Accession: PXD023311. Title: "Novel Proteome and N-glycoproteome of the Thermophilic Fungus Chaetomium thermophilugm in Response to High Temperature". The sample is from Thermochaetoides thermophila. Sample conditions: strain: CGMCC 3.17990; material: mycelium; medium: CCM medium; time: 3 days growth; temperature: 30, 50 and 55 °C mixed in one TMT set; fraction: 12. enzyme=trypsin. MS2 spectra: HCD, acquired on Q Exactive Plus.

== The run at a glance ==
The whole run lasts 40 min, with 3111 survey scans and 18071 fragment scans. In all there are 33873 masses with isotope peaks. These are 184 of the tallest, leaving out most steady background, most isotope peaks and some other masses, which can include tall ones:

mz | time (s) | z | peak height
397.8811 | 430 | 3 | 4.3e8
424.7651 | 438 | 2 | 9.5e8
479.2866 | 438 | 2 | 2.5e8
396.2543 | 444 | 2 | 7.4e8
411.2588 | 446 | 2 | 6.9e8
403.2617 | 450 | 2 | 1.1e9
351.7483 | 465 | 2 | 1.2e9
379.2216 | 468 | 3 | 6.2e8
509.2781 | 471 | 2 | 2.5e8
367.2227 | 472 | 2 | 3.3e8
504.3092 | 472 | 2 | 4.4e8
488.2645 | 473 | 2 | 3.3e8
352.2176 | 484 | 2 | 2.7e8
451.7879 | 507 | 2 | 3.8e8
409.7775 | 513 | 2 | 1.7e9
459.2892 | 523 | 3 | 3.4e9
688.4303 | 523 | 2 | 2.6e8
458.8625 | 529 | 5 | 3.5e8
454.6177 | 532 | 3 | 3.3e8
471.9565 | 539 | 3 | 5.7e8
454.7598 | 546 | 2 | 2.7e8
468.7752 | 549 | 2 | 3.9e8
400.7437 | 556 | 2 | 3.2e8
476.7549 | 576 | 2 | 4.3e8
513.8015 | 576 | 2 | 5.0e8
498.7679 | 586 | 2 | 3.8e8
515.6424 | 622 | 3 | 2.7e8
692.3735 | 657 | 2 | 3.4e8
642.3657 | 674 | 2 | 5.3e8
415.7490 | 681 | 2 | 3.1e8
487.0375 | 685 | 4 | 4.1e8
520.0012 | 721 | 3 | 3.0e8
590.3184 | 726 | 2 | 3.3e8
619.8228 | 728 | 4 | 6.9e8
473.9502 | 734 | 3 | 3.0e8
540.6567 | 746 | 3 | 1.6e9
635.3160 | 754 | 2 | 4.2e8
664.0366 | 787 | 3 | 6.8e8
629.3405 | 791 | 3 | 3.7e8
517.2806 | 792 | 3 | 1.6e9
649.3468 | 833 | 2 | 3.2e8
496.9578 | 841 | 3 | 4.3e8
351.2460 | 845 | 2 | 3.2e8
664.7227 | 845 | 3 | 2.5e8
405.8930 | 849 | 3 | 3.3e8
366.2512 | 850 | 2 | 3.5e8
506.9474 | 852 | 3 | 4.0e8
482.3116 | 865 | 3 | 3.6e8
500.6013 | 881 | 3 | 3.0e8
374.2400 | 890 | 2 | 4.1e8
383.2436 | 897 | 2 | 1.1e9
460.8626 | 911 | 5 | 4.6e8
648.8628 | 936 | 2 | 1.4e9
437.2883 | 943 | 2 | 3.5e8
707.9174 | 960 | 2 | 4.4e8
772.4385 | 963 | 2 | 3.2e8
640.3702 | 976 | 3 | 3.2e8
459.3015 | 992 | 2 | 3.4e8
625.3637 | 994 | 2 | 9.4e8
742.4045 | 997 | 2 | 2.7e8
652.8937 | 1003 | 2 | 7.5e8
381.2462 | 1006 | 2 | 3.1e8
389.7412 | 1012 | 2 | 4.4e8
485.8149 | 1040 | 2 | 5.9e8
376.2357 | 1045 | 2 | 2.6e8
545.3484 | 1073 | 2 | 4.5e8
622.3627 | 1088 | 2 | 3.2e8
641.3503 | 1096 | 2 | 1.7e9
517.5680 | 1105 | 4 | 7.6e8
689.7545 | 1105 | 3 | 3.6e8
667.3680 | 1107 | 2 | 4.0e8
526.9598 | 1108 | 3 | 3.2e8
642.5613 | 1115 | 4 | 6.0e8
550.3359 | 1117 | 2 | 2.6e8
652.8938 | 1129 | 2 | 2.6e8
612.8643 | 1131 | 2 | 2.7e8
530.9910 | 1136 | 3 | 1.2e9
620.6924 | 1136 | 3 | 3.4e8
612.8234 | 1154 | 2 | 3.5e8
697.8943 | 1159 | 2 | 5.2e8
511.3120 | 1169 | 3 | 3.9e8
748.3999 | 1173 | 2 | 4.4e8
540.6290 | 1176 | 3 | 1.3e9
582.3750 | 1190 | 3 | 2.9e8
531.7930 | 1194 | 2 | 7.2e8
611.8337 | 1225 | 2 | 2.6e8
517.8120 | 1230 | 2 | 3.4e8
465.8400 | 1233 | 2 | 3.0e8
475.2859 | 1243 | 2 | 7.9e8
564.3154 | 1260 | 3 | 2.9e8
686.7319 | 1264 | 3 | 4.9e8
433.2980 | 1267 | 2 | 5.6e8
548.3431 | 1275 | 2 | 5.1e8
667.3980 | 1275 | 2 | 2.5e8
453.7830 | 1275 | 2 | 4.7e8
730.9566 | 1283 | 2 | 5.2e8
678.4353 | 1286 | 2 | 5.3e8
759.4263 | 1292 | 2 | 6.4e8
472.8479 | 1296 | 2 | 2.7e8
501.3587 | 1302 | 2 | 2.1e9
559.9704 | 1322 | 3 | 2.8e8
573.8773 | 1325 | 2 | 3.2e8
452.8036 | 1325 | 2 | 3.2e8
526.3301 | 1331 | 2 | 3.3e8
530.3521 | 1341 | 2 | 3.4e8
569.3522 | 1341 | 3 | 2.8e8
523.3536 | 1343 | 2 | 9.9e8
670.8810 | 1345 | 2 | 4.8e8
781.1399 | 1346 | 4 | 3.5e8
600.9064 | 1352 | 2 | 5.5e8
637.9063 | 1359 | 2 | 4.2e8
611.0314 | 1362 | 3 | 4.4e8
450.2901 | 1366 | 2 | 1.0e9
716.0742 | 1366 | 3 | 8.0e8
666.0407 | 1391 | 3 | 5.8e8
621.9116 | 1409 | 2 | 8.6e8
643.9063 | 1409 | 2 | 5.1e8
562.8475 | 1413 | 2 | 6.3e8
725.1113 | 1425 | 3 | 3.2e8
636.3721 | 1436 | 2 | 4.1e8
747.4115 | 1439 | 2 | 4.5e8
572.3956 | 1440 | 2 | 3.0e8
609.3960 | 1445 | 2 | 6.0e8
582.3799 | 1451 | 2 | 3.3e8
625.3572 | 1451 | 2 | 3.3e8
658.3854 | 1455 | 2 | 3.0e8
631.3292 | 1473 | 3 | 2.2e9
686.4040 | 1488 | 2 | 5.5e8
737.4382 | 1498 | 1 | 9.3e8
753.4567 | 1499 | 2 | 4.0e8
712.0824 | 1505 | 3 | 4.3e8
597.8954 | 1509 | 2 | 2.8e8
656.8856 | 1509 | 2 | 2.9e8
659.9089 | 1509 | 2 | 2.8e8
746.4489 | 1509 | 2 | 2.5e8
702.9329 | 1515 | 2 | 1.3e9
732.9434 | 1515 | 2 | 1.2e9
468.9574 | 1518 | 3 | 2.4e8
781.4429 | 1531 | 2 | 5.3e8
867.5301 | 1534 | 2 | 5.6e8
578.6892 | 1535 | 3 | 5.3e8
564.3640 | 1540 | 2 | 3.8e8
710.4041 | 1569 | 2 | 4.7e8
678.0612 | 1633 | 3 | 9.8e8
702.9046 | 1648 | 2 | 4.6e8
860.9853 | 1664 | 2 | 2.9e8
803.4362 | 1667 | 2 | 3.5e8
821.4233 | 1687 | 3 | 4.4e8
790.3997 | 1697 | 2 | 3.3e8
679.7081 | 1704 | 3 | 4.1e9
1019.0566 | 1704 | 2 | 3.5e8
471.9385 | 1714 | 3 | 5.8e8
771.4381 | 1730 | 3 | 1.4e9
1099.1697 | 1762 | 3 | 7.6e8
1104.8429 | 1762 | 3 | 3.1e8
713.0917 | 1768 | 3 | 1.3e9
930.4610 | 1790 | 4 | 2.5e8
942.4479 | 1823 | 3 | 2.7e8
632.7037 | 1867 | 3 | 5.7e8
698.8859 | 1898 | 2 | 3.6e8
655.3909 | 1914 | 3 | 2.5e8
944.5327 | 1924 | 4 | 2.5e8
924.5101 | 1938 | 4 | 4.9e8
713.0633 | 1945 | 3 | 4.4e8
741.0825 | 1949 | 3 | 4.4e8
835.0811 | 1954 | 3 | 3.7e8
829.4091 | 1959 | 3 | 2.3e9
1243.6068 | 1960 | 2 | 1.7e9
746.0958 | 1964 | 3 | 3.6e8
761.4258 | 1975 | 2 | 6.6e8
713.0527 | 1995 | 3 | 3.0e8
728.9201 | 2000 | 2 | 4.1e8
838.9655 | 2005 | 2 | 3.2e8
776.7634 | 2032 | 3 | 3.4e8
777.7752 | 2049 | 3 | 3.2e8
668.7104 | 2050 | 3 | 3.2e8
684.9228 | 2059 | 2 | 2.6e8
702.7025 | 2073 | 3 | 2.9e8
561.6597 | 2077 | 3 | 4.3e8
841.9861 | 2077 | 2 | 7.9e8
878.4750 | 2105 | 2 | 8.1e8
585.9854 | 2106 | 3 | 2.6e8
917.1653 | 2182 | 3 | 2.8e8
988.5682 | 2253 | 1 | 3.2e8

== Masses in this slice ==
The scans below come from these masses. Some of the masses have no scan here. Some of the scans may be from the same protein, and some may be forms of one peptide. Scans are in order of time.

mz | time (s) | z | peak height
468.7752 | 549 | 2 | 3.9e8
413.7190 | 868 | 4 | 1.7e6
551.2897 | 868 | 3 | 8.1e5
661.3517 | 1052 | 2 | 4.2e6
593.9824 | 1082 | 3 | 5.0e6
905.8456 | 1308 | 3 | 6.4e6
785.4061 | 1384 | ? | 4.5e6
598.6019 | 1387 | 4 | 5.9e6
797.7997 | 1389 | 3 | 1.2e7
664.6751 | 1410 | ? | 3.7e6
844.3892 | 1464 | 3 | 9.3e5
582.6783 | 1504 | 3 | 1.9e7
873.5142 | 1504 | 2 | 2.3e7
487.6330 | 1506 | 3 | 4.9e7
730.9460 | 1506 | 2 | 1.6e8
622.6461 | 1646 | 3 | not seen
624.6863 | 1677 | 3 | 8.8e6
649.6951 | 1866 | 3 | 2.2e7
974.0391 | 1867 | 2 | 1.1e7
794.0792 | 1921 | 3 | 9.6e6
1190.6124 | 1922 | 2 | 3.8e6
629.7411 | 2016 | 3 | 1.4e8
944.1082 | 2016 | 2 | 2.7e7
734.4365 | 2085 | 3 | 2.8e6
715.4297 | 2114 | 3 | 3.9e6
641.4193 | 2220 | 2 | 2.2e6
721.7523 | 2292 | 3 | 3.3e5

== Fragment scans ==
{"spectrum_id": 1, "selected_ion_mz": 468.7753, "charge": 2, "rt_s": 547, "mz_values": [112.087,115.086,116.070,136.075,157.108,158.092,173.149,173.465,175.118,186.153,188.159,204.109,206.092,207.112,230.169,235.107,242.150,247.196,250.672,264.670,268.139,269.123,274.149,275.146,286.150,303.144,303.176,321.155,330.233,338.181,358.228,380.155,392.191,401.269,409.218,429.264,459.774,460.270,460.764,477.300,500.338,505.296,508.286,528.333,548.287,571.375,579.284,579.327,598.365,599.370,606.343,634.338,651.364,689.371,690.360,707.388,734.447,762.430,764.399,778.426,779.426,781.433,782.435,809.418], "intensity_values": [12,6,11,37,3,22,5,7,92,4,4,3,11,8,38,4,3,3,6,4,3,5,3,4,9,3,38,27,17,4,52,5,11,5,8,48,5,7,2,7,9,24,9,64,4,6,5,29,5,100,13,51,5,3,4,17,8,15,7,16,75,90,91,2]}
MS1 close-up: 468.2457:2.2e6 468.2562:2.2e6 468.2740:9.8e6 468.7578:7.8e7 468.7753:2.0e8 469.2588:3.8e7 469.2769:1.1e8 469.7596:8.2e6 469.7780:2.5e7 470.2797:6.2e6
Candidates, best first: {"(tmt)-GAGIAYR": 0.30}
Annotated peaks: [(112.087, "imm R-NH3"), (136.075, "imm Y"), (157.108, "y1-H2O"), (158.092, "y1-NH3"), (175.118, "y1"), (207.112, "internal AY-CO"), (230.169, "cleaved tag"), (235.107, "internal AY"), (242.150, "internal AGI"), (321.155, "y2-NH3"), (330.233, "a2"), (338.181, "y2"), (358.228, "b2"), (392.191, "y3-NH3"), (409.218, "y3"), (459.774, "prec-H2O²⁺"), (500.338, "a4"), (528.333, "b4"), (571.375, "a5"), (579.327, "y5"), (599.370, "b5"), (762.430, "b6")]

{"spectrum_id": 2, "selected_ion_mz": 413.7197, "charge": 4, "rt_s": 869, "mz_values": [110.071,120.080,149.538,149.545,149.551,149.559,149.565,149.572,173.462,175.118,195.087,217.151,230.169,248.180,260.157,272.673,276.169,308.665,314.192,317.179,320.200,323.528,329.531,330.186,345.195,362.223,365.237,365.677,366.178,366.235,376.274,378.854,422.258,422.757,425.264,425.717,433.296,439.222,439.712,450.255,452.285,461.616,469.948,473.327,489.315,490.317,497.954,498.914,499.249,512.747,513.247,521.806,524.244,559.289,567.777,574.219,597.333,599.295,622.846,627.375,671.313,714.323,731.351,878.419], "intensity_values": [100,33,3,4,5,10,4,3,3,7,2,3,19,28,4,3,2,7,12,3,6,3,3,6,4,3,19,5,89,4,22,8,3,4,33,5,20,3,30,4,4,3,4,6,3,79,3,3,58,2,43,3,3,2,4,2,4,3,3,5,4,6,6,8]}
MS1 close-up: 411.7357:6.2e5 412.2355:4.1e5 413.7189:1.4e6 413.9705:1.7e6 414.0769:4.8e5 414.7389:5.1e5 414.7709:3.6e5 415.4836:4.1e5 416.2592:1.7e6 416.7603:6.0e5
Candidates, best first: {"(tmt)-DRDDFFHGGK(tmt)": 0.99}
Annotated peaks: [(110.071, "imm H"), (120.080, "imm F"), (195.087, "internal HG"), (217.151, "y2²⁺"), (230.169, "cleaved tag"), (308.665, "b3²⁺"), (314.192, "y4²⁺"), (345.195, "b1"), (366.178, "b4²⁺"), (376.274, "y1"), (433.296, "y2"), (439.712, "b5²⁺"), (490.317, "y3"), (513.247, "b6²⁺"), (567.777, "y8-NH3²⁺"), (599.295, "b3-NH3"), (627.375, "y4"), (714.323, "b4-NH3"), (731.351, "b4"), (878.419, "b5")]

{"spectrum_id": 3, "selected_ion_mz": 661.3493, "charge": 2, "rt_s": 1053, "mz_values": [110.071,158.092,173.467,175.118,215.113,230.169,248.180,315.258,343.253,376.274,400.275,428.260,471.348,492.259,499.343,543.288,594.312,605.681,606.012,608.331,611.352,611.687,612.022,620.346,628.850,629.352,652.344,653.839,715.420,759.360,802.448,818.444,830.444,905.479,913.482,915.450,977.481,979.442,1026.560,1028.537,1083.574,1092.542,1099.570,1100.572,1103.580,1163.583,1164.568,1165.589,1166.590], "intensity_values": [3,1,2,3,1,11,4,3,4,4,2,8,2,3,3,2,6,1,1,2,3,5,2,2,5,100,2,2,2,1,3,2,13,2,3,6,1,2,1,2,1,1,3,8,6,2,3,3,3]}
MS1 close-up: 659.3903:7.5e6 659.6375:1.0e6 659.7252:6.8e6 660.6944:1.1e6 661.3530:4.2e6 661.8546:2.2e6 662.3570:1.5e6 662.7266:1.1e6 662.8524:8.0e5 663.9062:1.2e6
Candidates, best first: {"(tmt)-LGVSEDM(ox)LGR": 0.99}
Annotated peaks: [(158.092, "y1-NH3"), (175.118, "y1"), (215.113, "y2-NH3"), (230.169, "cleaved tag"), (315.258, "a1"), (343.253, "b1"), (400.275, "b2"), (428.260, "y4-CH4SO"), (471.348, "a3"), (492.259, "y4"), (499.343, "b3"), (543.288, "y5-CH4SO"), (629.352, "prec-CH4SO²⁺"), (652.344, "prec-H2O²⁺"), (715.420, "b5"), (759.360, "y7-CH4SO"), (802.448, "a6"), (830.444, "b6"), (913.482, "b7-CH4SO"), (915.450, "y9-CH4SO"), (977.481, "b7"), (979.442, "y9"), (1026.560, "b8-CH4SO")]

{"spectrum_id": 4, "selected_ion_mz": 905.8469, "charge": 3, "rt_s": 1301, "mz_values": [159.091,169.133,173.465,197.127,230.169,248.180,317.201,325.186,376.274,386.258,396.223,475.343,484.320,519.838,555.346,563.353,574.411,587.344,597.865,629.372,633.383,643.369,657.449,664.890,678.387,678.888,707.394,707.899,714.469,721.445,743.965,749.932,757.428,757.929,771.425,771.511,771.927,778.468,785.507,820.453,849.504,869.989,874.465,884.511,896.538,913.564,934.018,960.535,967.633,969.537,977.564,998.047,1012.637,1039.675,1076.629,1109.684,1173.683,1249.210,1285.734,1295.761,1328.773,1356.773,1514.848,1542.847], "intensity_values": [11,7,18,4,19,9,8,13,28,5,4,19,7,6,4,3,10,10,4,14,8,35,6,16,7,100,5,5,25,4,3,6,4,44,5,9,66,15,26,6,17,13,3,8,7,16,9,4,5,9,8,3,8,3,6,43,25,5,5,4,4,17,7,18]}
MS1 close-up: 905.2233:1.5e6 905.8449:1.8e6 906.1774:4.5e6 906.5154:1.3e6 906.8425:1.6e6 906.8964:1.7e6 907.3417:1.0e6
Candidates, best first: {"(tmt)-SPK(tmt)PVASC(cam)AWPVQAGM(ox)VVK(tmt)": 0.99}
Annotated peaks: [(159.091, "imm W"), (169.133, "internal PV-CO"), (197.127, "internal PV"), (230.169, "cleaved tag"), (317.201, "b1"), (325.186, "internal PVQ"), (376.274, "y1"), (386.258, "b3²⁺"), (396.223, "internal PVQA"), (475.343, "y2"), (484.320, "b5²⁺"), (519.838, "b6²⁺"), (555.346, "y9-CH4SO²⁺"), (563.353, "b7²⁺"), (574.411, "y3"), (587.344, "y9²⁺"), (643.369, "b8²⁺"), (657.449, "y4-CH4SO"), (678.888, "b9²⁺"), (707.394, "y11-NH3²⁺"), (707.899, "y11-NH3²⁺ M+1"), (714.469, "y5-CH4SO"), (721.445, "y4"), (771.511, "b3"), (771.927, "b10²⁺"), (778.468, "y5"), (785.507, "y6-CH4SO"), (820.453, "b11²⁺"), (849.504, "y6"), (869.989, "b12²⁺"), (884.511, "prec-CH4SO³⁺"), (913.564, "y7-CH4SO"), (934.018, "b13²⁺"), (960.535, "y7-NH3"), (967.633, "b5"), (969.537, "b14²⁺"), (977.564, "y7"), (998.047, "b15²⁺"), (1012.637, "y8-CH4SO"), (1076.629, "y8"), (1109.684, "y9-CH4SO"), (1173.683, "y9"), (1285.734, "b8"), (1295.761, "y10-CH4SO"), (1328.773, "a9"), (1356.773, "b9"), (1514.848, "a10"), (1542.847, "b10")]

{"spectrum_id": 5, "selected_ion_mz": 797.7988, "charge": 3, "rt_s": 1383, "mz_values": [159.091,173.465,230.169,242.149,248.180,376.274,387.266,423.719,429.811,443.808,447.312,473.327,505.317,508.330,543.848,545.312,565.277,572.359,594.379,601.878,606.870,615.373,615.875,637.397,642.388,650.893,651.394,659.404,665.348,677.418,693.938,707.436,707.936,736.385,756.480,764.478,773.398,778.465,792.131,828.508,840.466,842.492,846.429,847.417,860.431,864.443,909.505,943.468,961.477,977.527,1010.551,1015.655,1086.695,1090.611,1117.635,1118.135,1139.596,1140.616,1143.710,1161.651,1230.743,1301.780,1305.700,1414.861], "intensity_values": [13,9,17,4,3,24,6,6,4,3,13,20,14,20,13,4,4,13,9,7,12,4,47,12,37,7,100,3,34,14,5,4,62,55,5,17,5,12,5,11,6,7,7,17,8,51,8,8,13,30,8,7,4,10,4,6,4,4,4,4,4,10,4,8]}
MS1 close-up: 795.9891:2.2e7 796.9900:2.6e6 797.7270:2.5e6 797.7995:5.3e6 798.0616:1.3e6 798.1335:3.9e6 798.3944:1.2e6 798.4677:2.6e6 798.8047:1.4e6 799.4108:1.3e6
Candidates, best first: {"(tmt)-K(tmt)VSIEAGSALIQAC(cam)EK(tmt)": 0.99}
Annotated peaks: [(230.169, "cleaved tag"), (242.149, "internal IQ"), (376.274, "y1"), (387.266, "b3²⁺"), (423.719, "y5-H2O²⁺"), (443.808, "b4²⁺"), (505.317, "y2"), (508.330, "b5²⁺"), (543.848, "b6²⁺"), (572.359, "b7²⁺"), (606.870, "b8-H2O²⁺"), (615.875, "b8²⁺"), (642.388, "b9-H2O²⁺"), (651.394, "b9²⁺"), (665.348, "y3"), (707.936, "b10²⁺"), (736.385, "y4"), (764.478, "b11²⁺"), (792.131, "prec-NH3³⁺"), (828.508, "b12²⁺"), (846.429, "y5-H2O"), (847.417, "y5-NH3"), (864.443, "y5"), (977.527, "y6"), (1015.655, "b5"), (1086.695, "b6"), (1090.611, "y7"), (1143.710, "b7"), (1161.651, "y8"), (1230.743, "b8"), (1301.780, "b9"), (1305.700, "y10"), (1414.861, "b10")]

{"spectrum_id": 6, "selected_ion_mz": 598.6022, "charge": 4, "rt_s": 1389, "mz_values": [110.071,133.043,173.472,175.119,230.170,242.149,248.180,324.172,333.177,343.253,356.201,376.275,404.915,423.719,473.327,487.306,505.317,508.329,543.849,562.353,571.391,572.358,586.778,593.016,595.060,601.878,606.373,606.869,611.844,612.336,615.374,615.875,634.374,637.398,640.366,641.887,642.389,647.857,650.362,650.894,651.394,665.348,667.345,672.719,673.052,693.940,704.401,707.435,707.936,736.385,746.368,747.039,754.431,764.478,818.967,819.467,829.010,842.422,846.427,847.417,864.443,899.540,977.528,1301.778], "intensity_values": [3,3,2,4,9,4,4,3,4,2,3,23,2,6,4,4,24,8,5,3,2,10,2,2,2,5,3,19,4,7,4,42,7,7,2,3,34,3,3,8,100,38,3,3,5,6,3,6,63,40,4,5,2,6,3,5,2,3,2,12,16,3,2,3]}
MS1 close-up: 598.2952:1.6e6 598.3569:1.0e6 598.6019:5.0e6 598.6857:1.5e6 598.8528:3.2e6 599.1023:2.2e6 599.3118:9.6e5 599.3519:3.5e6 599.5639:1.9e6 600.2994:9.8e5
The same neutral mass as scan 5, at another charge and at about the same time. The peaks in common include that scan's b10²⁺, b11²⁺, y1, y2, y3, y4, y5 and y6.
Candidates, best first: {"(tmt)-K(tmt)VSIEAGSALIQAC(cam)EK(tmt)": 0.99}
Annotated peaks: [(133.043, "imm C(cam)"), (230.170, "cleaved tag"), (242.149, "internal IQ"), (324.172, "y3-H2O²⁺"), (333.177, "y3²⁺"), (376.275, "y1"), (423.719, "y5-H2O²⁺"), (487.306, "y2-H2O"), (505.317, "y2"), (508.329, "b5²⁺"), (543.849, "b6²⁺"), (572.358, "b7²⁺"), (606.869, "b8-H2O²⁺"), (615.875, "b8²⁺"), (642.389, "b9-H2O²⁺"), (651.394, "b9²⁺"), (665.348, "y3"), (707.936, "b10²⁺"), (736.385, "y4"), (764.478, "b11²⁺"), (846.427, "y5-H2O"), (847.417, "y5-NH3"), (864.443, "y5"), (977.528, "y6"), (1301.778, "b9")]

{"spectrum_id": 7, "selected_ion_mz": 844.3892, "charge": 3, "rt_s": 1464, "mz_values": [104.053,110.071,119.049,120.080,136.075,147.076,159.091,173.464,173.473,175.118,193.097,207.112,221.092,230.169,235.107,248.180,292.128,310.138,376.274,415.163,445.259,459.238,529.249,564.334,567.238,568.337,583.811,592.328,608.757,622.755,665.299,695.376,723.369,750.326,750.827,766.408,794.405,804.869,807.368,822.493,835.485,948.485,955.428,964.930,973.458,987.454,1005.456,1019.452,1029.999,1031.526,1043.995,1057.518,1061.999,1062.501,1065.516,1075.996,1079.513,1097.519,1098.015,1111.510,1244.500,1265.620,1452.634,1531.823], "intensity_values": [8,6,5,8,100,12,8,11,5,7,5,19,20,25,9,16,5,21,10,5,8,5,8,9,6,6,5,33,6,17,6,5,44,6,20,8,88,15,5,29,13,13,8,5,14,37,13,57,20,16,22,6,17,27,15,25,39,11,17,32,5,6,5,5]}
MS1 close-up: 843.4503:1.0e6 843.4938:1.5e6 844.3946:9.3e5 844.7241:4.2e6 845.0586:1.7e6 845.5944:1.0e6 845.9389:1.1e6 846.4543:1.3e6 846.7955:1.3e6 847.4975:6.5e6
Candidates, best first: {"(tmt)-TNFMAPGMEEDRPM(ox)GQIAYGA": 0.98}
Annotated peaks: [(104.053, "imm M"), (120.080, "imm F"), (136.075, "imm Y"), (147.076, "y2"), (193.097, "internal YG-CO"), (207.112, "internal AY-CO"), (221.092, "internal YG"), (230.169, "cleaved tag"), (235.107, "internal AY"), (292.128, "y3-H2O"), (310.138, "y3"), (415.163, "internal PGME"), (445.259, "b2"), (564.334, "a3"), (592.328, "b3"), (695.376, "a4"), (723.369, "b4"), (766.408, "a5"), (794.405, "b5"), (804.869, "b12²⁺"), (948.485, "b7"), (955.428, "b15²⁺"), (1019.452, "b16²⁺"), (1062.501, "b8-NH3"), (1075.996, "b17²⁺"), (1079.513, "b8"), (1111.510, "b18²⁺"), (1452.634, "b11")]

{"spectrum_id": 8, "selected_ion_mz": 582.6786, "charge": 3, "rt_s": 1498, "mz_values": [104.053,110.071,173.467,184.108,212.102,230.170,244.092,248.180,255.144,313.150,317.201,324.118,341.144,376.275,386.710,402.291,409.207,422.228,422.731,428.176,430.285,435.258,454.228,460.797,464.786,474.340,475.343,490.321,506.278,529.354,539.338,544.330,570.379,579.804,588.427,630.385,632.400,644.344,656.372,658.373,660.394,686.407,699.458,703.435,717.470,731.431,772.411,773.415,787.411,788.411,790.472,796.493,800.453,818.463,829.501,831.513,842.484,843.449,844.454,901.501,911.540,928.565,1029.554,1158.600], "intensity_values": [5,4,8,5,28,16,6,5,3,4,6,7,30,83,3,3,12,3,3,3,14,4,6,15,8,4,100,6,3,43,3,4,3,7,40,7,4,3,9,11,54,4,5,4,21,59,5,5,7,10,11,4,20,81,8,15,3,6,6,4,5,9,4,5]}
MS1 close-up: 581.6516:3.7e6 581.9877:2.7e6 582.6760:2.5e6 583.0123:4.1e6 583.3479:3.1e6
Candidates, best first: {"(tmt)-SIVMASPNELVK(tmt)": 0.99}
Annotated peaks: [(104.053, "imm M"), (184.108, "internal PN-CO"), (212.102, "internal PN"), (230.170, "cleaved tag"), (244.092, "internal NE"), (317.201, "b1"), (341.144, "internal PNE"), (376.275, "y1"), (402.291, "a2"), (428.176, "internal SPNE"), (430.285, "b2"), (454.228, "internal PNEL"), (464.786, "y6²⁺"), (475.343, "y2"), (529.354, "b3"), (588.427, "y3"), (632.400, "a4"), (660.394, "b4"), (699.458, "y4-H2O"), (703.435, "a5"), (717.470, "y4"), (731.431, "b5"), (790.472, "a6"), (800.453, "b6-H2O"), (818.463, "b6"), (831.513, "y5"), (911.540, "y6-NH3"), (928.565, "y6"), (1029.554, "b8"), (1158.600, "b9")]

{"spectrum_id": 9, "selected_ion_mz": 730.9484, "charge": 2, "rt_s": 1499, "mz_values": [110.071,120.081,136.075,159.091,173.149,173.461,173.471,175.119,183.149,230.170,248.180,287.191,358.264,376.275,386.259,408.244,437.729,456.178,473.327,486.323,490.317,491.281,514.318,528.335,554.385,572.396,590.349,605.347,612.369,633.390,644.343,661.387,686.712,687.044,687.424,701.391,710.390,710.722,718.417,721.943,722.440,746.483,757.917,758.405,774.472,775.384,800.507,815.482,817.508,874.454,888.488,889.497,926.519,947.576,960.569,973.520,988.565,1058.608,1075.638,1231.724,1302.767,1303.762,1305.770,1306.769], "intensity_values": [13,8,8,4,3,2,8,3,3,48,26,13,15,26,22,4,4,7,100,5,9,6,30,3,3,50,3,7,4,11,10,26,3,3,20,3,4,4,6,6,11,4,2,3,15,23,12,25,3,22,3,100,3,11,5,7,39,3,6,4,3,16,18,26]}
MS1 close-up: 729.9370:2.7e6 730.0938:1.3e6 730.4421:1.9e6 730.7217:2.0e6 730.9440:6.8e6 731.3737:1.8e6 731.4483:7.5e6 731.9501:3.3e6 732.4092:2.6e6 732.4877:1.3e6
Candidates, best first: {"(tmt)-GVQFIDVPK(tmt)": 0.99}
Annotated peaks: [(120.081, "imm F"), (230.170, "cleaved tag"), (287.191, "b1"), (358.264, "a2"), (376.275, "y1"), (386.259, "b2"), (473.327, "y2"), (486.323, "a3"), (514.318, "b3"), (554.385, "y3-H2O"), (572.396, "y3"), (633.390, "a4"), (661.387, "b4"), (687.424, "y4"), (721.943, "prec-H2O²⁺"), (722.440, "prec-NH3²⁺"), (774.472, "b5"), (800.507, "y5"), (889.497, "b6"), (947.576, "y6"), (960.569, "a7"), (988.565, "b7"), (1058.608, "y7-NH3"), (1075.638, "y7")]

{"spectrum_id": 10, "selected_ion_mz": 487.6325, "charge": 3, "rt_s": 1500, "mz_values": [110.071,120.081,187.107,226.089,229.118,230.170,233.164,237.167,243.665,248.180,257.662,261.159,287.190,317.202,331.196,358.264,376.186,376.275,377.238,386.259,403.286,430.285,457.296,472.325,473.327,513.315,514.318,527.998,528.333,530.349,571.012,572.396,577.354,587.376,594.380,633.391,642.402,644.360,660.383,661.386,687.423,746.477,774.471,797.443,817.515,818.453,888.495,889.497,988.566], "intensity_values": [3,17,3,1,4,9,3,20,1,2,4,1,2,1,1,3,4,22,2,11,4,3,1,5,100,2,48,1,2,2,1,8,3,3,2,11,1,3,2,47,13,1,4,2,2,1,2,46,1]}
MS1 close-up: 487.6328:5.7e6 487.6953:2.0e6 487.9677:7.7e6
The same neutral mass as scan 9, in a different charge state and at about the same time. The peaks in common include that scan's b4, b5, b6, b7, y1, y2, y3 and y4.
Candidates, best first: {"(tmt)-GVQFIDVPK(tmt)": 0.99}
Annotated peaks: [(120.081, "imm F"), (229.118, "internal ID"), (230.170, "cleaved tag"), (233.164, "internal FI-CO"), (237.167, "y2²⁺"), (261.159, "internal FI"), (287.190, "b1"), (358.264, "a2"), (376.186, "internal FID"), (376.275, "y1"), (386.259, "b2"), (473.327, "y2"), (514.318, "b3"), (572.396, "y3"), (633.391, "a4"), (644.360, "b4-NH3"), (661.386, "b4"), (687.423, "y4"), (746.477, "a5"), (774.471, "b5"), (889.497, "b6"), (988.566, "b7")]

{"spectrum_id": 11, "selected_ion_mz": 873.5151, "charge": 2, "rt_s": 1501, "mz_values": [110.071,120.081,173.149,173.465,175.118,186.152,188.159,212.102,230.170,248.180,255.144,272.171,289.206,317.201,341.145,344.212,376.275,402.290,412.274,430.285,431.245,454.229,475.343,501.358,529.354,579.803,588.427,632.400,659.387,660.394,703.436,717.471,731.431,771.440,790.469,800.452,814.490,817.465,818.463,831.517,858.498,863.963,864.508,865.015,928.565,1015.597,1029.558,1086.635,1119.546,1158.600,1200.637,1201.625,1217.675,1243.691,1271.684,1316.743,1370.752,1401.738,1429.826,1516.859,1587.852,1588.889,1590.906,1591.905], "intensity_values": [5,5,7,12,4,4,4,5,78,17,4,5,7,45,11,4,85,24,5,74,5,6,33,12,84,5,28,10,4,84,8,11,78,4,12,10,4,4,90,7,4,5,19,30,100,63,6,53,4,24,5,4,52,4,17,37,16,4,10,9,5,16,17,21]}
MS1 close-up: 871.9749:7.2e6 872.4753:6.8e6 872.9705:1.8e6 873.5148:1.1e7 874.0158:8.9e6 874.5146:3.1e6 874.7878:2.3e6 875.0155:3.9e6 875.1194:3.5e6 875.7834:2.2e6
The same neutral mass as scan 8, in a different charge state and at about the same time. Recurring here: scan 8's b8, b9, y1, y2, y3, y4, y5 and y6.
Candidates, best first: {"(tmt)-SIVMASPNELVK(tmt)": 0.99}
Annotated peaks: [(212.102, "internal PN"), (230.170, "cleaved tag"), (289.206, "a1"), (317.201, "b1"), (341.145, "internal PNE"), (376.275, "y1"), (402.290, "a2"), (412.274, "b2-H2O"), (430.285, "b2"), (454.229, "internal PNEL"), (475.343, "y2"), (501.358, "a3"), (529.354, "b3"), (588.427, "y3"), (632.400, "a4"), (660.394, "b4"), (703.436, "a5"), (717.471, "y4"), (731.431, "b5"), (790.469, "a6"), (800.452, "b6-H2O"), (814.490, "y5-NH3"), (818.463, "b6"), (831.517, "y5"), (864.508, "prec-H2O²⁺"), (865.015, "prec-H2O²⁺ M+1"), (928.565, "y6"), (1015.597, "y7"), (1029.558, "b8"), (1086.635, "y8"), (1158.600, "b9"), (1200.637, "y9-NH3"), (1217.675, "y9"), (1243.691, "a10"), (1271.684, "b10"), (1316.743, "y10"), (1370.752, "b11"), (1429.826, "y11")]

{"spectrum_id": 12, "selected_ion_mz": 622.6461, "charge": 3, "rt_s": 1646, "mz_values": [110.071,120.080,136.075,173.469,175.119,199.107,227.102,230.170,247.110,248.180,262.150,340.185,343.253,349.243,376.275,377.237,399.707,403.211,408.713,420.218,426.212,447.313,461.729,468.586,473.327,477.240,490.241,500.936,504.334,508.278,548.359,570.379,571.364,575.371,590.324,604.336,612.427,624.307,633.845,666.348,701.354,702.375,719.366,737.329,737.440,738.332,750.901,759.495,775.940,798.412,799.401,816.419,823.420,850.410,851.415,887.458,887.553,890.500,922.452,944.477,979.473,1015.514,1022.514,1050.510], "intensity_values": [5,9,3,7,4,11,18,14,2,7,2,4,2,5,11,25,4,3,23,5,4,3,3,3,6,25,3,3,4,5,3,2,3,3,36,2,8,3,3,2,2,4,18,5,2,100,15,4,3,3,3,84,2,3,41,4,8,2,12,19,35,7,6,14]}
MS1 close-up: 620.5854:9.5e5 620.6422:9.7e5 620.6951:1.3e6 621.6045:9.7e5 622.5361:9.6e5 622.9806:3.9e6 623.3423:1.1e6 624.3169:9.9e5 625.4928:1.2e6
Candidates, best first: {"(tmt)-FMN(deam)DIAGAPELGSTGR": 0.95}
Annotated peaks: [(120.080, "imm F"), (175.119, "y1"), (199.107, "internal PE-CO"), (227.102, "internal PE"), (230.170, "cleaved tag"), (340.185, "internal PEL"), (349.243, "a1"), (377.237, "b1"), (399.707, "y8-H2O²⁺"), (408.713, "y8²⁺"), (420.218, "y4"), (477.240, "y5"), (508.278, "b2"), (590.324, "y6"), (701.354, "y7-H2O"), (719.366, "y7"), (738.332, "b4"), (798.412, "y8-H2O"), (816.419, "y8"), (823.420, "a5"), (851.415, "b5"), (887.458, "y9"), (922.452, "b6"), (944.477, "y10"), (979.473, "b7"), (1015.514, "y11"), (1022.514, "a8"), (1050.510, "b8")]

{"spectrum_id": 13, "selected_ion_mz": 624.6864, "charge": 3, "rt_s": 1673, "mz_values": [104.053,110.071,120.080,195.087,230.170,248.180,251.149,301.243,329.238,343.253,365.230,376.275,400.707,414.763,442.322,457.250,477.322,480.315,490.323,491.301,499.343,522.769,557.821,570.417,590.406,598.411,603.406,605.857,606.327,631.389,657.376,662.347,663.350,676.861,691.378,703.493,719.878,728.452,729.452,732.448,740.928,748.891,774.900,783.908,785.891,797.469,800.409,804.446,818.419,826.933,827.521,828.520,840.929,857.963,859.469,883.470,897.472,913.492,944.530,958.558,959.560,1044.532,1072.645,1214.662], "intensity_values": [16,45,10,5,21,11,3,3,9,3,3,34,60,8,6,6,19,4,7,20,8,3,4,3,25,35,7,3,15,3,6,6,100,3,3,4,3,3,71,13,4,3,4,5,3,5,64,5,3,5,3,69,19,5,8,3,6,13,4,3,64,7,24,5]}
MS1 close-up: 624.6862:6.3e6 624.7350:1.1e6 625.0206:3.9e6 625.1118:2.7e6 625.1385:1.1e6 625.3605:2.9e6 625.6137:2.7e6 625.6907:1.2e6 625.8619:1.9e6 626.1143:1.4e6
Candidates, best first: {"(tmt)-VIGVMVMIHGDDK(tmt)": 0.99}
Annotated peaks: [(104.053, "imm M"), (110.071, "imm H"), (195.087, "internal HG"), (230.170, "cleaved tag"), (251.149, "internal IH"), (301.243, "a1"), (329.238, "b1"), (376.275, "y1"), (400.707, "y5²⁺"), (442.322, "b2"), (457.250, "y6²⁺"), (491.301, "y2"), (499.343, "b3"), (522.769, "y7²⁺"), (570.417, "a4"), (598.411, "b4"), (606.327, "y3"), (663.350, "y4"), (691.378, "b11²⁺"), (729.452, "b5"), (748.891, "b12²⁺"), (800.409, "y5"), (828.520, "b6"), (913.492, "y6"), (959.560, "b7"), (1044.532, "y7"), (1072.645, "b8")]

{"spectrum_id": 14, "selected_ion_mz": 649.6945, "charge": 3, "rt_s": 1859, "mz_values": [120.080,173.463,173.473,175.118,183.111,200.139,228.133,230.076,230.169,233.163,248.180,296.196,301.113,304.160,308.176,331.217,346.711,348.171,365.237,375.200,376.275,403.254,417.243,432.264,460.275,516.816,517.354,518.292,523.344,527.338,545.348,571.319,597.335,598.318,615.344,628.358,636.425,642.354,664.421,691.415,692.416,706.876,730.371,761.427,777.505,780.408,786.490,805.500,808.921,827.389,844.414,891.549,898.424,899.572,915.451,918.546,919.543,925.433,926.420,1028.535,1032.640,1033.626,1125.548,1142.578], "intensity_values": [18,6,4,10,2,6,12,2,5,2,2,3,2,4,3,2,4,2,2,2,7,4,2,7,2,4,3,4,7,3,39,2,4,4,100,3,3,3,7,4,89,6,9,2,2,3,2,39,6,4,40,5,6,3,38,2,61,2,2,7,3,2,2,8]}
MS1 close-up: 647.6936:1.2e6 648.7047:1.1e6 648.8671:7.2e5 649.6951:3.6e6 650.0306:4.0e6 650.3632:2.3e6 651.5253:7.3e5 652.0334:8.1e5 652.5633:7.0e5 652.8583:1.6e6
Candidates, best first: {"(tmt)-TTLFLNLANDPTIER": 0.99}
Annotated peaks: [(120.080, "imm F"), (175.118, "y1"), (200.139, "internal LN-CO"), (228.133, "internal LN"), (230.076, "internal ND"), (230.169, "cleaved tag"), (301.113, "internal AND"), (304.160, "y2"), (308.176, "y5²⁺"), (331.217, "b1"), (375.200, "internal FLN"), (417.243, "y3"), (432.264, "b2"), (517.354, "a3"), (518.292, "y4"), (527.338, "b3-H2O"), (545.348, "b3"), (597.335, "y5-H2O"), (598.318, "y5-NH3"), (615.344, "y5"), (664.421, "a4"), (692.416, "b4"), (730.371, "y6"), (777.505, "a5"), (805.500, "b5"), (827.389, "y7-NH3"), (844.414, "y7"), (891.549, "a6"), (898.424, "y8-NH3"), (915.451, "y8"), (919.543, "b6"), (1028.535, "y9"), (1125.548, "y10-NH3"), (1142.578, "y10")]

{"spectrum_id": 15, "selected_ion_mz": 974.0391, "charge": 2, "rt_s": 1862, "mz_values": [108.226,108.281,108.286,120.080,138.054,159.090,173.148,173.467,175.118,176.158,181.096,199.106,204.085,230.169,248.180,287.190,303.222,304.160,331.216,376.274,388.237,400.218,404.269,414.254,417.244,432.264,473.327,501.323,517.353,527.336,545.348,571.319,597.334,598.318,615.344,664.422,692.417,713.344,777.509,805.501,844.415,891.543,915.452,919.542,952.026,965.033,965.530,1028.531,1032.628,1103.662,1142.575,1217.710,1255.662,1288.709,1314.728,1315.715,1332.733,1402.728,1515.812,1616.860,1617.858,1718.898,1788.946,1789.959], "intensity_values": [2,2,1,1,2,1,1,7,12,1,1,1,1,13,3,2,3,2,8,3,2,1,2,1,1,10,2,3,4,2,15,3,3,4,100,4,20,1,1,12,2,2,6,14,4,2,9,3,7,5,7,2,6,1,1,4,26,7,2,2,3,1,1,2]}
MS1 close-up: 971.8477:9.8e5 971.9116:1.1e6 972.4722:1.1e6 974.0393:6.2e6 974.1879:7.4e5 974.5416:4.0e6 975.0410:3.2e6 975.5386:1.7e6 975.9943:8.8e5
The same neutral mass as scan 14, at another charge and at about the same time. Recurring here: scan 14's y1, y2, y3, y5, y7, y8, y9 and y10.
Candidates, best first: {"(tmt)-TTLFLNLANDPTIER": 0.99}
Annotated peaks: [(120.080, "imm F"), (175.118, "y1"), (181.096, "internal PT-H2O"), (199.106, "internal PT"), (230.169, "cleaved tag"), (303.222, "a1"), (304.160, "y2"), (331.216, "b1"), (400.218, "y3-NH3"), (404.269, "a2"), (414.254, "b2-H2O"), (417.244, "y3"), (432.264, "b2"), (517.353, "a3"), (527.336, "b3-H2O"), (545.348, "b3"), (597.334, "y5-H2O"), (598.318, "y5-NH3"), (615.344, "y5"), (664.422, "a4"), (692.417, "b4"), (713.344, "y6-NH3"), (777.509, "a5"), (805.501, "b5"), (844.415, "y7"), (891.543, "a6"), (915.452, "y8"), (919.542, "b6"), (965.033, "prec-H2O²⁺"), (965.530, "prec-NH3²⁺"), (1028.531, "y9"), (1032.628, "b7"), (1103.662, "b8"), (1142.575, "y10"), (1217.710, "b9"), (1255.662, "y11"), (1314.728, "b10-H2O"), (1315.715, "b10-NH3"), (1332.733, "b10"), (1402.728, "y12"), (1515.812, "y13"), (1616.860, "y14"), (1617.858, "y14 M+1")]

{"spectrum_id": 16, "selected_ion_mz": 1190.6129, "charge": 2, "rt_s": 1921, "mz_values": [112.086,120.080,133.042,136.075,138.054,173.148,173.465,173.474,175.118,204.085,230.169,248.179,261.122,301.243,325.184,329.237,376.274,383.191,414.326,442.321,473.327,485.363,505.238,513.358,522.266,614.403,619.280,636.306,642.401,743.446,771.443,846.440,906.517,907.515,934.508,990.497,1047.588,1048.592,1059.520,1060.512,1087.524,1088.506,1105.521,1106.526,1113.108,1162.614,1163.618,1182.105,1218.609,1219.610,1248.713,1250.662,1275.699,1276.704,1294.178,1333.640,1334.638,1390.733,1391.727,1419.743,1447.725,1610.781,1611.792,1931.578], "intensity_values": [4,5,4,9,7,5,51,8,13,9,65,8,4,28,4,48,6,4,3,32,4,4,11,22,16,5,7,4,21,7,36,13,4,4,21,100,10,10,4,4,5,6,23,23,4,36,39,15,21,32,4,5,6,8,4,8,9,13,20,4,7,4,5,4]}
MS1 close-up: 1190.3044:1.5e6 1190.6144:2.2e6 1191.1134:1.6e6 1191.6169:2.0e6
Candidates, best first: {"(tmt)-VLAEEYLDIN(deam)GSPINPYSR": 0.99}
Annotated peaks: [(112.086, "imm R-NH3"), (136.075, "imm Y"), (175.118, "y1"), (230.169, "cleaved tag"), (261.122, "internal PY"), (301.243, "a1"), (325.184, "internal PIN"), (329.237, "b1"), (414.326, "a2"), (442.321, "b2"), (485.363, "a3"), (505.238, "y4-NH3"), (513.358, "b3"), (522.266, "y4"), (614.403, "a4"), (619.280, "y5-NH3"), (636.306, "y5"), (642.401, "b4"), (743.446, "a5"), (771.443, "b5"), (846.440, "y7"), (934.508, "b6"), (990.497, "y9"), (1047.588, "b7"), (1048.592, "b7 M+1"), (1088.506, "y10-NH3"), (1105.521, "y10"), (1106.526, "y10 M+1"), (1162.614, "b8"), (1163.618, "b8 M+1"), (1182.105, "prec-NH3²⁺"), (1218.609, "y11"), (1275.699, "b9"), (1276.704, "b9 M+1"), (1333.640, "y12"), (1334.638, "y12 M+1"), (1390.733, "b10"), (1391.727, "b10 M+1")]

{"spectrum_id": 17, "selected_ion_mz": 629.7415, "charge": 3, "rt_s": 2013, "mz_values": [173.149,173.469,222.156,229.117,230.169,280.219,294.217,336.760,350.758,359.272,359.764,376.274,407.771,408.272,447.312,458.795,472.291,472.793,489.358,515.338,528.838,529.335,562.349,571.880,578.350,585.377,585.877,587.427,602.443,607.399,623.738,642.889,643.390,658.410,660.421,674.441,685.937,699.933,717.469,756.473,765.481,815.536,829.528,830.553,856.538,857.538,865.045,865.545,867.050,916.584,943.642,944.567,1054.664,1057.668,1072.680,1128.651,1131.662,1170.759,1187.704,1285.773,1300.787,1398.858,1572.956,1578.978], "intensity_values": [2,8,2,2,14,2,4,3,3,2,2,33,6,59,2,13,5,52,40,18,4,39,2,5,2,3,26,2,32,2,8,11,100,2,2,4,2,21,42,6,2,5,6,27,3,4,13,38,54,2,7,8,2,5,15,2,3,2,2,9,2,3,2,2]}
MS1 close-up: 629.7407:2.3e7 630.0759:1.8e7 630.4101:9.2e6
Candidates, best first: {"(tmt)-K(tmt)LDEILDILK(tmt)": 0.99}
Annotated peaks: [(229.117, "internal LD"), (230.169, "cleaved tag"), (294.217, "b1²⁺"), (350.758, "b2²⁺"), (376.274, "y1"), (408.272, "b3²⁺"), (472.793, "b4²⁺"), (489.358, "y2"), (529.335, "b5²⁺"), (585.877, "b6²⁺"), (587.427, "b1"), (602.443, "y3"), (623.738, "prec-H2O³⁺"), (643.390, "b7²⁺"), (699.933, "b8²⁺"), (717.469, "y4"), (756.473, "b9²⁺"), (815.536, "b3"), (830.553, "y5"), (943.642, "y6"), (1054.664, "y7-H2O"), (1057.668, "b5"), (1072.680, "y7"), (1187.704, "y8"), (1285.773, "b7"), (1300.787, "y9"), (1398.858, "b8")]

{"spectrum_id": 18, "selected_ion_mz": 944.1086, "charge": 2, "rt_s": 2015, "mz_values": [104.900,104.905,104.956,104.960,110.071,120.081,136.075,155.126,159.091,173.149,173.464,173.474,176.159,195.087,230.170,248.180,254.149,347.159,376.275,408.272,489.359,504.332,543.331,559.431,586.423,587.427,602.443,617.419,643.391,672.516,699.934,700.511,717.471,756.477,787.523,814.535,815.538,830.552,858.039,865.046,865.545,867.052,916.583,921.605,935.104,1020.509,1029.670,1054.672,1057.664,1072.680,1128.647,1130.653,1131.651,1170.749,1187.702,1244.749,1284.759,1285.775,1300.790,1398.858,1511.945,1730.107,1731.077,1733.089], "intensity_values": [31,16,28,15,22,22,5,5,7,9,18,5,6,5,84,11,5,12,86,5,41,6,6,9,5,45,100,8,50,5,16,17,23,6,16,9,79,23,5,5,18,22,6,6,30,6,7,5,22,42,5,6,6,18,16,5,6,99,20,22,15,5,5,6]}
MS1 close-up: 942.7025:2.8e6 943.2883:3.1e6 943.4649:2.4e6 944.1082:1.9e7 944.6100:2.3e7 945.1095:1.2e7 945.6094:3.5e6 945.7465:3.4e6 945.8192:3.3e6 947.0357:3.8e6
Same neutral mass as scan 17, in a different charge state and at about the same time. Shared peaks include scan 17's y1, y2, y3, y4, y5, y7, y8 and y9.
Candidates, best first: {"(tmt)-K(tmt)LDEILDILK(tmt)": 0.99}
Annotated peaks: [(230.170, "cleaved tag"), (376.275, "y1"), (489.359, "y2"), (559.431, "a1"), (587.427, "b1"), (602.443, "y3"), (643.391, "b7²⁺"), (672.516, "a2"), (699.934, "b8²⁺"), (700.511, "b2"), (717.471, "y4"), (756.477, "b9²⁺"), (815.538, "b3"), (830.552, "y5"), (935.104, "prec-H2O²⁺"), (1029.670, "a5"), (1054.672, "y7-H2O"), (1057.664, "b5"), (1072.680, "y7"), (1170.749, "b6"), (1187.702, "y8"), (1285.775, "b7"), (1300.790, "y9"), (1398.858, "b8"), (1511.945, "b9")]

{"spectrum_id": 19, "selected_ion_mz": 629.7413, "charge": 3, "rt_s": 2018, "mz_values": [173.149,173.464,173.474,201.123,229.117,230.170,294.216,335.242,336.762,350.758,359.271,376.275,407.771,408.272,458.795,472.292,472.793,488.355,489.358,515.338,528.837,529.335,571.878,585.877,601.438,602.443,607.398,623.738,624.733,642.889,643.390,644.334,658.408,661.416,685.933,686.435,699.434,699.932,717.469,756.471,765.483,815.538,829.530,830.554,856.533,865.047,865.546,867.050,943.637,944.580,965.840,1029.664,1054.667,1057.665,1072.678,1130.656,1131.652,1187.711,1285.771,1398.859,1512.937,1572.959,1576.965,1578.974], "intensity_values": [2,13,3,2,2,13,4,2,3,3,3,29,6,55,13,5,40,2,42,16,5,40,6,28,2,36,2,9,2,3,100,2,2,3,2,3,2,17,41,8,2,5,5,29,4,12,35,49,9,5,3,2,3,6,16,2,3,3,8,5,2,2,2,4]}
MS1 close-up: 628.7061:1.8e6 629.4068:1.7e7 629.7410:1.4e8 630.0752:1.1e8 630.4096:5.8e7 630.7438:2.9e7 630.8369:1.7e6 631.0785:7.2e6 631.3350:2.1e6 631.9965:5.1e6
The same neutral mass as scan 18, in a different charge state and at about the same time. Shared peaks include scan 18's b9²⁺, y1, y2, y3, y4, y5, y7 and y8.
Candidates, best first: {"(tmt)-K(tmt)LDEILDILK(tmt)": 0.99}
Annotated peaks: [(201.123, "internal LD-CO"), (229.117, "internal LD"), (230.170, "cleaved tag"), (294.216, "b1²⁺"), (350.758, "b2²⁺"), (376.275, "y1"), (408.272, "b3²⁺"), (472.793, "b4²⁺"), (489.358, "y2"), (529.335, "b5²⁺"), (585.877, "b6²⁺"), (602.443, "y3"), (623.738, "prec-H2O³⁺"), (643.390, "b7²⁺"), (699.932, "b8²⁺"), (717.469, "y4"), (756.471, "b9²⁺"), (815.538, "b3"), (830.554, "y5"), (943.637, "y6"), (944.580, "b4"), (1029.664, "a5"), (1054.667, "y7-H2O"), (1057.665, "b5"), (1072.678, "y7"), (1187.711, "y8"), (1285.771, "b7"), (1398.859, "b8")]

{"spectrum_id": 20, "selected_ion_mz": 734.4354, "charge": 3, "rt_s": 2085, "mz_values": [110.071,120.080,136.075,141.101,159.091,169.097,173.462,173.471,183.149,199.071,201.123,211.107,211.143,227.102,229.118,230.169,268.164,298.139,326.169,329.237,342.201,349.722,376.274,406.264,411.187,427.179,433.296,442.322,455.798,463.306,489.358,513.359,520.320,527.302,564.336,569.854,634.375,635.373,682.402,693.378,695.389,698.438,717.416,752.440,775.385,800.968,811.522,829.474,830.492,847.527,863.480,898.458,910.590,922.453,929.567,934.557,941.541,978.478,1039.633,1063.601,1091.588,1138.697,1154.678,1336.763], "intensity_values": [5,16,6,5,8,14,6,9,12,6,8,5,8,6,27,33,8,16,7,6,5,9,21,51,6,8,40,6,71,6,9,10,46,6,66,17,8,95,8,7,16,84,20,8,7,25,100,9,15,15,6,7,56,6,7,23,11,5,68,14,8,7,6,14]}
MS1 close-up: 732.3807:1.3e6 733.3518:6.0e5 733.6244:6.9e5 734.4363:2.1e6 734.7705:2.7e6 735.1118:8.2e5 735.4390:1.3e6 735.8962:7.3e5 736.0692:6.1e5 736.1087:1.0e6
Candidates, best first: {"(tmt)-VIAGQLVEVESLVAM(cam)K(tmt)": 0.90}
Annotated peaks: [(201.123, "internal SL"), (211.107, "internal VE-H2O"), (229.118, "internal VE"), (230.169, "cleaved tag"), (329.237, "b1"), (342.201, "internal LVE"), (376.274, "y1"), (442.322, "b2"), (513.359, "b3"), (564.336, "y2"), (635.373, "y3"), (698.438, "b5"), (717.416, "y4-NH3"), (752.440, "y11²⁺"), (811.522, "b6"), (830.492, "y5-NH3"), (847.527, "y5"), (910.590, "b7"), (934.557, "y6"), (1039.633, "b8"), (1063.601, "y7"), (1138.697, "b9"), (1336.763, "b11-H2O")]

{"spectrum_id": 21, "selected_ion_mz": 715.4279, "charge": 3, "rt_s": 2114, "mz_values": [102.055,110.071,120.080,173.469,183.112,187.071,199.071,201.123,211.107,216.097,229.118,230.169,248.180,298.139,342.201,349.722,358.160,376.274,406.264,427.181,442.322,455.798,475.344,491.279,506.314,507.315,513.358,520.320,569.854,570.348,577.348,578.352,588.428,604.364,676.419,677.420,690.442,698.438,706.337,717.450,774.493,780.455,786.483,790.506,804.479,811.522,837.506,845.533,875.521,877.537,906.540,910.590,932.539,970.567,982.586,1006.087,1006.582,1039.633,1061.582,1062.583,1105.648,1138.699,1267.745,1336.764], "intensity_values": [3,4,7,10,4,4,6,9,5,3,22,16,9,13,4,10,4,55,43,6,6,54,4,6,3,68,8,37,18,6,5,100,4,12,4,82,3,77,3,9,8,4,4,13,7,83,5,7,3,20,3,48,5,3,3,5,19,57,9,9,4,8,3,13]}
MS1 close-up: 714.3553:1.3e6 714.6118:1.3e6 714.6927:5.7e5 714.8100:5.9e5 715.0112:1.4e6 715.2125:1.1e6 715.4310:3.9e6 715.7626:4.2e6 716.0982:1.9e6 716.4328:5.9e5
Against scan 20, this peptide measures about 57.02 Da lighter. Shared peaks include scan 20's b2, b3, b5, b6, b7, b8, b9 and y1. Moved by the same mass: scan 20's y2 to 507.315, y3 to 578.352, y5 to 790.506, y6 to 877.537, y7 to 1006.582.
Candidates, best first: {"(tmt)-VIAGQLVEVESLVAMK(tmt)": 0.99}
Annotated peaks: [(102.055, "imm E"), (183.112, "internal SL-H2O"), (201.123, "internal SL"), (211.107, "internal VE-H2O"), (229.118, "internal VE"), (230.169, "cleaved tag"), (342.201, "internal LVE"), (358.160, "internal EVE"), (376.274, "y1"), (442.322, "b2"), (507.315, "y2"), (513.358, "b3"), (578.352, "y3"), (677.420, "y4"), (698.438, "b5"), (790.506, "y5"), (811.522, "b6"), (877.537, "y6"), (910.590, "b7"), (1006.582, "y7"), (1039.633, "b8"), (1105.648, "y8"), (1138.699, "b9"), (1267.745, "b10"), (1336.764, "b11-H2O")]

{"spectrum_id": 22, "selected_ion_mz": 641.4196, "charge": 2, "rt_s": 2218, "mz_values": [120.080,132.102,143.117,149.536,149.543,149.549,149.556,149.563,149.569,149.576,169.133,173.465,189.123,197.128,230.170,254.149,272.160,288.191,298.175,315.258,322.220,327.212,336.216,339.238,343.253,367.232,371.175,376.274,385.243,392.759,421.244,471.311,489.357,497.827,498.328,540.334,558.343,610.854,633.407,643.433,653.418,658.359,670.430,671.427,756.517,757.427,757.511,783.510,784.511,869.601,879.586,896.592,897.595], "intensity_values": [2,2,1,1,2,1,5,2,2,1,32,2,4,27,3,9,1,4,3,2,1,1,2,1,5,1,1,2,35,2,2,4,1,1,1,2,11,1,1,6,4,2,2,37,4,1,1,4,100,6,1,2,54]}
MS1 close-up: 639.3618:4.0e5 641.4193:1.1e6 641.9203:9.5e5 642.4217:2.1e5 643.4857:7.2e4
Candidates, best first: {"(tmt)-IQSILIPVGL": 0.99}
Annotated peaks: [(132.102, "y1"), (169.133, "internal PV-CO"), (189.123, "y2"), (197.128, "internal PV"), (230.170, "cleaved tag"), (254.149, "internal PVG"), (288.191, "y3"), (315.258, "a1"), (343.253, "b1"), (367.232, "y4-H2O"), (385.243, "y4"), (471.311, "b2"), (498.328, "y5"), (540.334, "b3-H2O"), (558.343, "b3"), (643.433, "a4"), (653.418, "b4-H2O"), (671.427, "b4"), (756.517, "a5"), (784.511, "b5"), (869.601, "a6"), (879.586, "b6-H2O"), (897.595, "b6")]

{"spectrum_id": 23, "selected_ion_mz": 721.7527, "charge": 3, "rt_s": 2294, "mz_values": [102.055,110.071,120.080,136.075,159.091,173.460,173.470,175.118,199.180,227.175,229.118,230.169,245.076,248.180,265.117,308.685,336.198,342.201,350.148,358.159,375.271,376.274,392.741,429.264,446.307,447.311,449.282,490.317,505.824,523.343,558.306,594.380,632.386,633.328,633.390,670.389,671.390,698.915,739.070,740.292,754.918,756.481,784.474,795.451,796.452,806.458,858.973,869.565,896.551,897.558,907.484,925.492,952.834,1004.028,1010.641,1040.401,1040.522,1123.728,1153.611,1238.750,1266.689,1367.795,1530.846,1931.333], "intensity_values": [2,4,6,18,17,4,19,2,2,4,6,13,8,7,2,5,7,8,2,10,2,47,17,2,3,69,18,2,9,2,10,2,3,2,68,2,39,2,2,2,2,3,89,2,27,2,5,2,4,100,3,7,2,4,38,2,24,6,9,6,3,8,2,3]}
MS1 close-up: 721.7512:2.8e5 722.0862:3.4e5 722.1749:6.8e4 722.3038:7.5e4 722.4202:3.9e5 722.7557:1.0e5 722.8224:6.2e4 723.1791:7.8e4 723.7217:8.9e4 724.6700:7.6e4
Candidates, best first: {"(tmt)-AQELLLILDEYWAK(tmt)": 0.99}
Annotated peaks: [(102.055, "imm E"), (136.075, "imm Y"), (159.091, "imm W"), (199.180, "internal LL-CO"), (227.175, "internal LL"), (229.118, "internal LD"), (230.169, "cleaved tag"), (245.076, "internal DE"), (308.685, "y3-NH3²⁺"), (342.201, "internal ILD"), (350.148, "internal YW"), (358.159, "internal LDE"), (376.274, "y1"), (429.264, "b2"), (447.311, "y2"), (558.306, "b3"), (633.390, "y3"), (671.390, "b4"), (756.481, "a5"), (784.474, "b5"), (796.452, "y4"), (869.565, "a6"), (897.558, "b6"), (907.484, "y5-H2O"), (925.492, "y5"), (1010.641, "b7"), (1040.522, "y6"), (1123.728, "b8"), (1153.611, "y7"), (1238.750, "b9"), (1266.689, "y8"), (1367.795, "b10"), (1530.846, "b11")]

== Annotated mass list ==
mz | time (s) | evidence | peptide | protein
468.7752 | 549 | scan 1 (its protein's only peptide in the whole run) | (tmt)-GAGIAYR (only a guess) | CP-type G domain-containing protein (G0SE18), if the peptide is right (rests on one peptide)
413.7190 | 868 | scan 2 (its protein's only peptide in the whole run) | (tmt)-DRDDFFHGGK(tmt) | GST N-terminal domain-containing protein (G0SDI5) (rests on one peptide)
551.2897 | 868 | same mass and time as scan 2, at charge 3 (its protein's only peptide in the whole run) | (tmt)-DRDDFFHGGK(tmt) | GST N-terminal domain-containing protein (G0SDI5) (rests on one peptide)
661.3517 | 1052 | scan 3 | (tmt)-LGVSEDM(ox)LGR | Vacuolar proton pump subunit B (G0RY39)
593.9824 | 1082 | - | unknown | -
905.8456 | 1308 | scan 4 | (tmt)-SPK(tmt)PVASC(cam)AWPVQAGM(ox)VVK(tmt) | NADH-ubiquinone oxidoreductase 78 kDa subunit, mitochondrial (G0RYA1)
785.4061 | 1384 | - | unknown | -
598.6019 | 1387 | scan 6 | (tmt)-K(tmt)VSIEAGSALIQAC(cam)EK(tmt) | NADH-ubiquinone oxidoreductase 78 kDa subunit, mitochondrial (G0RYA1)
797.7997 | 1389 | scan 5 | (tmt)-K(tmt)VSIEAGSALIQAC(cam)EK(tmt) | NADH-ubiquinone oxidoreductase 78 kDa subunit, mitochondrial (G0RYA1)
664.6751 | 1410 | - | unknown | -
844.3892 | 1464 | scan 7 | (tmt)-TNFMAPGMEEDRPM(ox)GQIAYGA | NADH-ubiquinone oxidoreductase 78 kDa subunit, mitochondrial (G0RYA1)
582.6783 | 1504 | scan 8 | (tmt)-SIVMASPNELVK(tmt) | 4-hydroxyphenylpyruvate dioxygenase (G0RZE7)
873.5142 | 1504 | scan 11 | (tmt)-SIVMASPNELVK(tmt) | 4-hydroxyphenylpyruvate dioxygenase (G0RZE7)
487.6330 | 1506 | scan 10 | (tmt)-GVQFIDVPK(tmt) | 4-hydroxyphenylpyruvate dioxygenase (G0RZE7)
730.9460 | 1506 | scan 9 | (tmt)-GVQFIDVPK(tmt) | 4-hydroxyphenylpyruvate dioxygenase (G0RZE7)
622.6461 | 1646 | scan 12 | (tmt)-FMN(deam)DIAGAPELGSTGR | NADH-ubiquinone oxidoreductase 78 kDa subunit, mitochondrial (G0RYA1)
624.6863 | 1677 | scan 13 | (tmt)-VIGVMVMIHGDDK(tmt) | proline--tRNA ligase (G0S7A3)
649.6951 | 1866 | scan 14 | (tmt)-TTLFLNLANDPTIER | Vacuolar proton pump subunit B (G0RY39)
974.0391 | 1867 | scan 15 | (tmt)-TTLFLNLANDPTIER | Vacuolar proton pump subunit B (G0RY39)
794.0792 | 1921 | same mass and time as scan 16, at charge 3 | (tmt)-VLAEEYLDIN(deam)GSPINPYSR | Vacuolar proton pump subunit B (G0RY39)
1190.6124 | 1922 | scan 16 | (tmt)-VLAEEYLDIN(deam)GSPINPYSR | Vacuolar proton pump subunit B (G0RY39)
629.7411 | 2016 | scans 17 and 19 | (tmt)-K(tmt)LDEILDILK(tmt) | proline--tRNA ligase (G0S7A3)
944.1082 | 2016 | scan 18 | (tmt)-K(tmt)LDEILDILK(tmt) | proline--tRNA ligase (G0S7A3)
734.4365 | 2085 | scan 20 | (tmt)-VIAGQLVEVESLVAM(cam)K(tmt) | NADH-ubiquinone oxidoreductase 78 kDa subunit, mitochondrial (G0RYA1)
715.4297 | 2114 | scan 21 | (tmt)-VIAGQLVEVESLVAMK(tmt) | NADH-ubiquinone oxidoreductase 78 kDa subunit, mitochondrial (G0RYA1)
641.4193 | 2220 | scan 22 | (tmt)-IQSILIPVGL | proline--tRNA ligase (G0S7A3)
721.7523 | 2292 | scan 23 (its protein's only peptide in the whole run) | (tmt)-AQELLLILDEYWAK(tmt) | Uncharacterized protein (G0RYH6) (rests on one peptide)

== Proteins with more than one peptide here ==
- Scans 3, 14, 15 and 16: 3 peptides of Vacuolar proton pump subunit B (CTHT_0005300, G0RY39, Chaetomium thermophilum). These scans cover residues 92-101, 116-134 and 232-246 of its 510 residues.
- Scans 4, 5, 6, 7, 12, 20 and 21: 5 peptides of NADH-ubiquinone oxidoreductase 78 kDa subunit, mitochondrial (CTHT_0005960, G0RYA1, Chaetomium thermophilum). These scans cover residues 49-64, 95-113, 197-212, 353-368 and 730-750 of its 750 residues.
- Scans 8, 9, 10 and 11: 2 peptides of 4-hydroxyphenylpyruvate dioxygenase (CTHT_0002700, G0RZE7, Chaetomium thermophilum). These scans cover residues 246-257 and 305-313 of its 403 residues.
- Scans 13, 17, 18, 19 and 22: 3 peptides of proline--tRNA ligase (CTHT_0036140, G0S7A3, Chaetomium thermophilum). These scans cover residues 304-316, 327-336 and 351-360 of its 546 residues.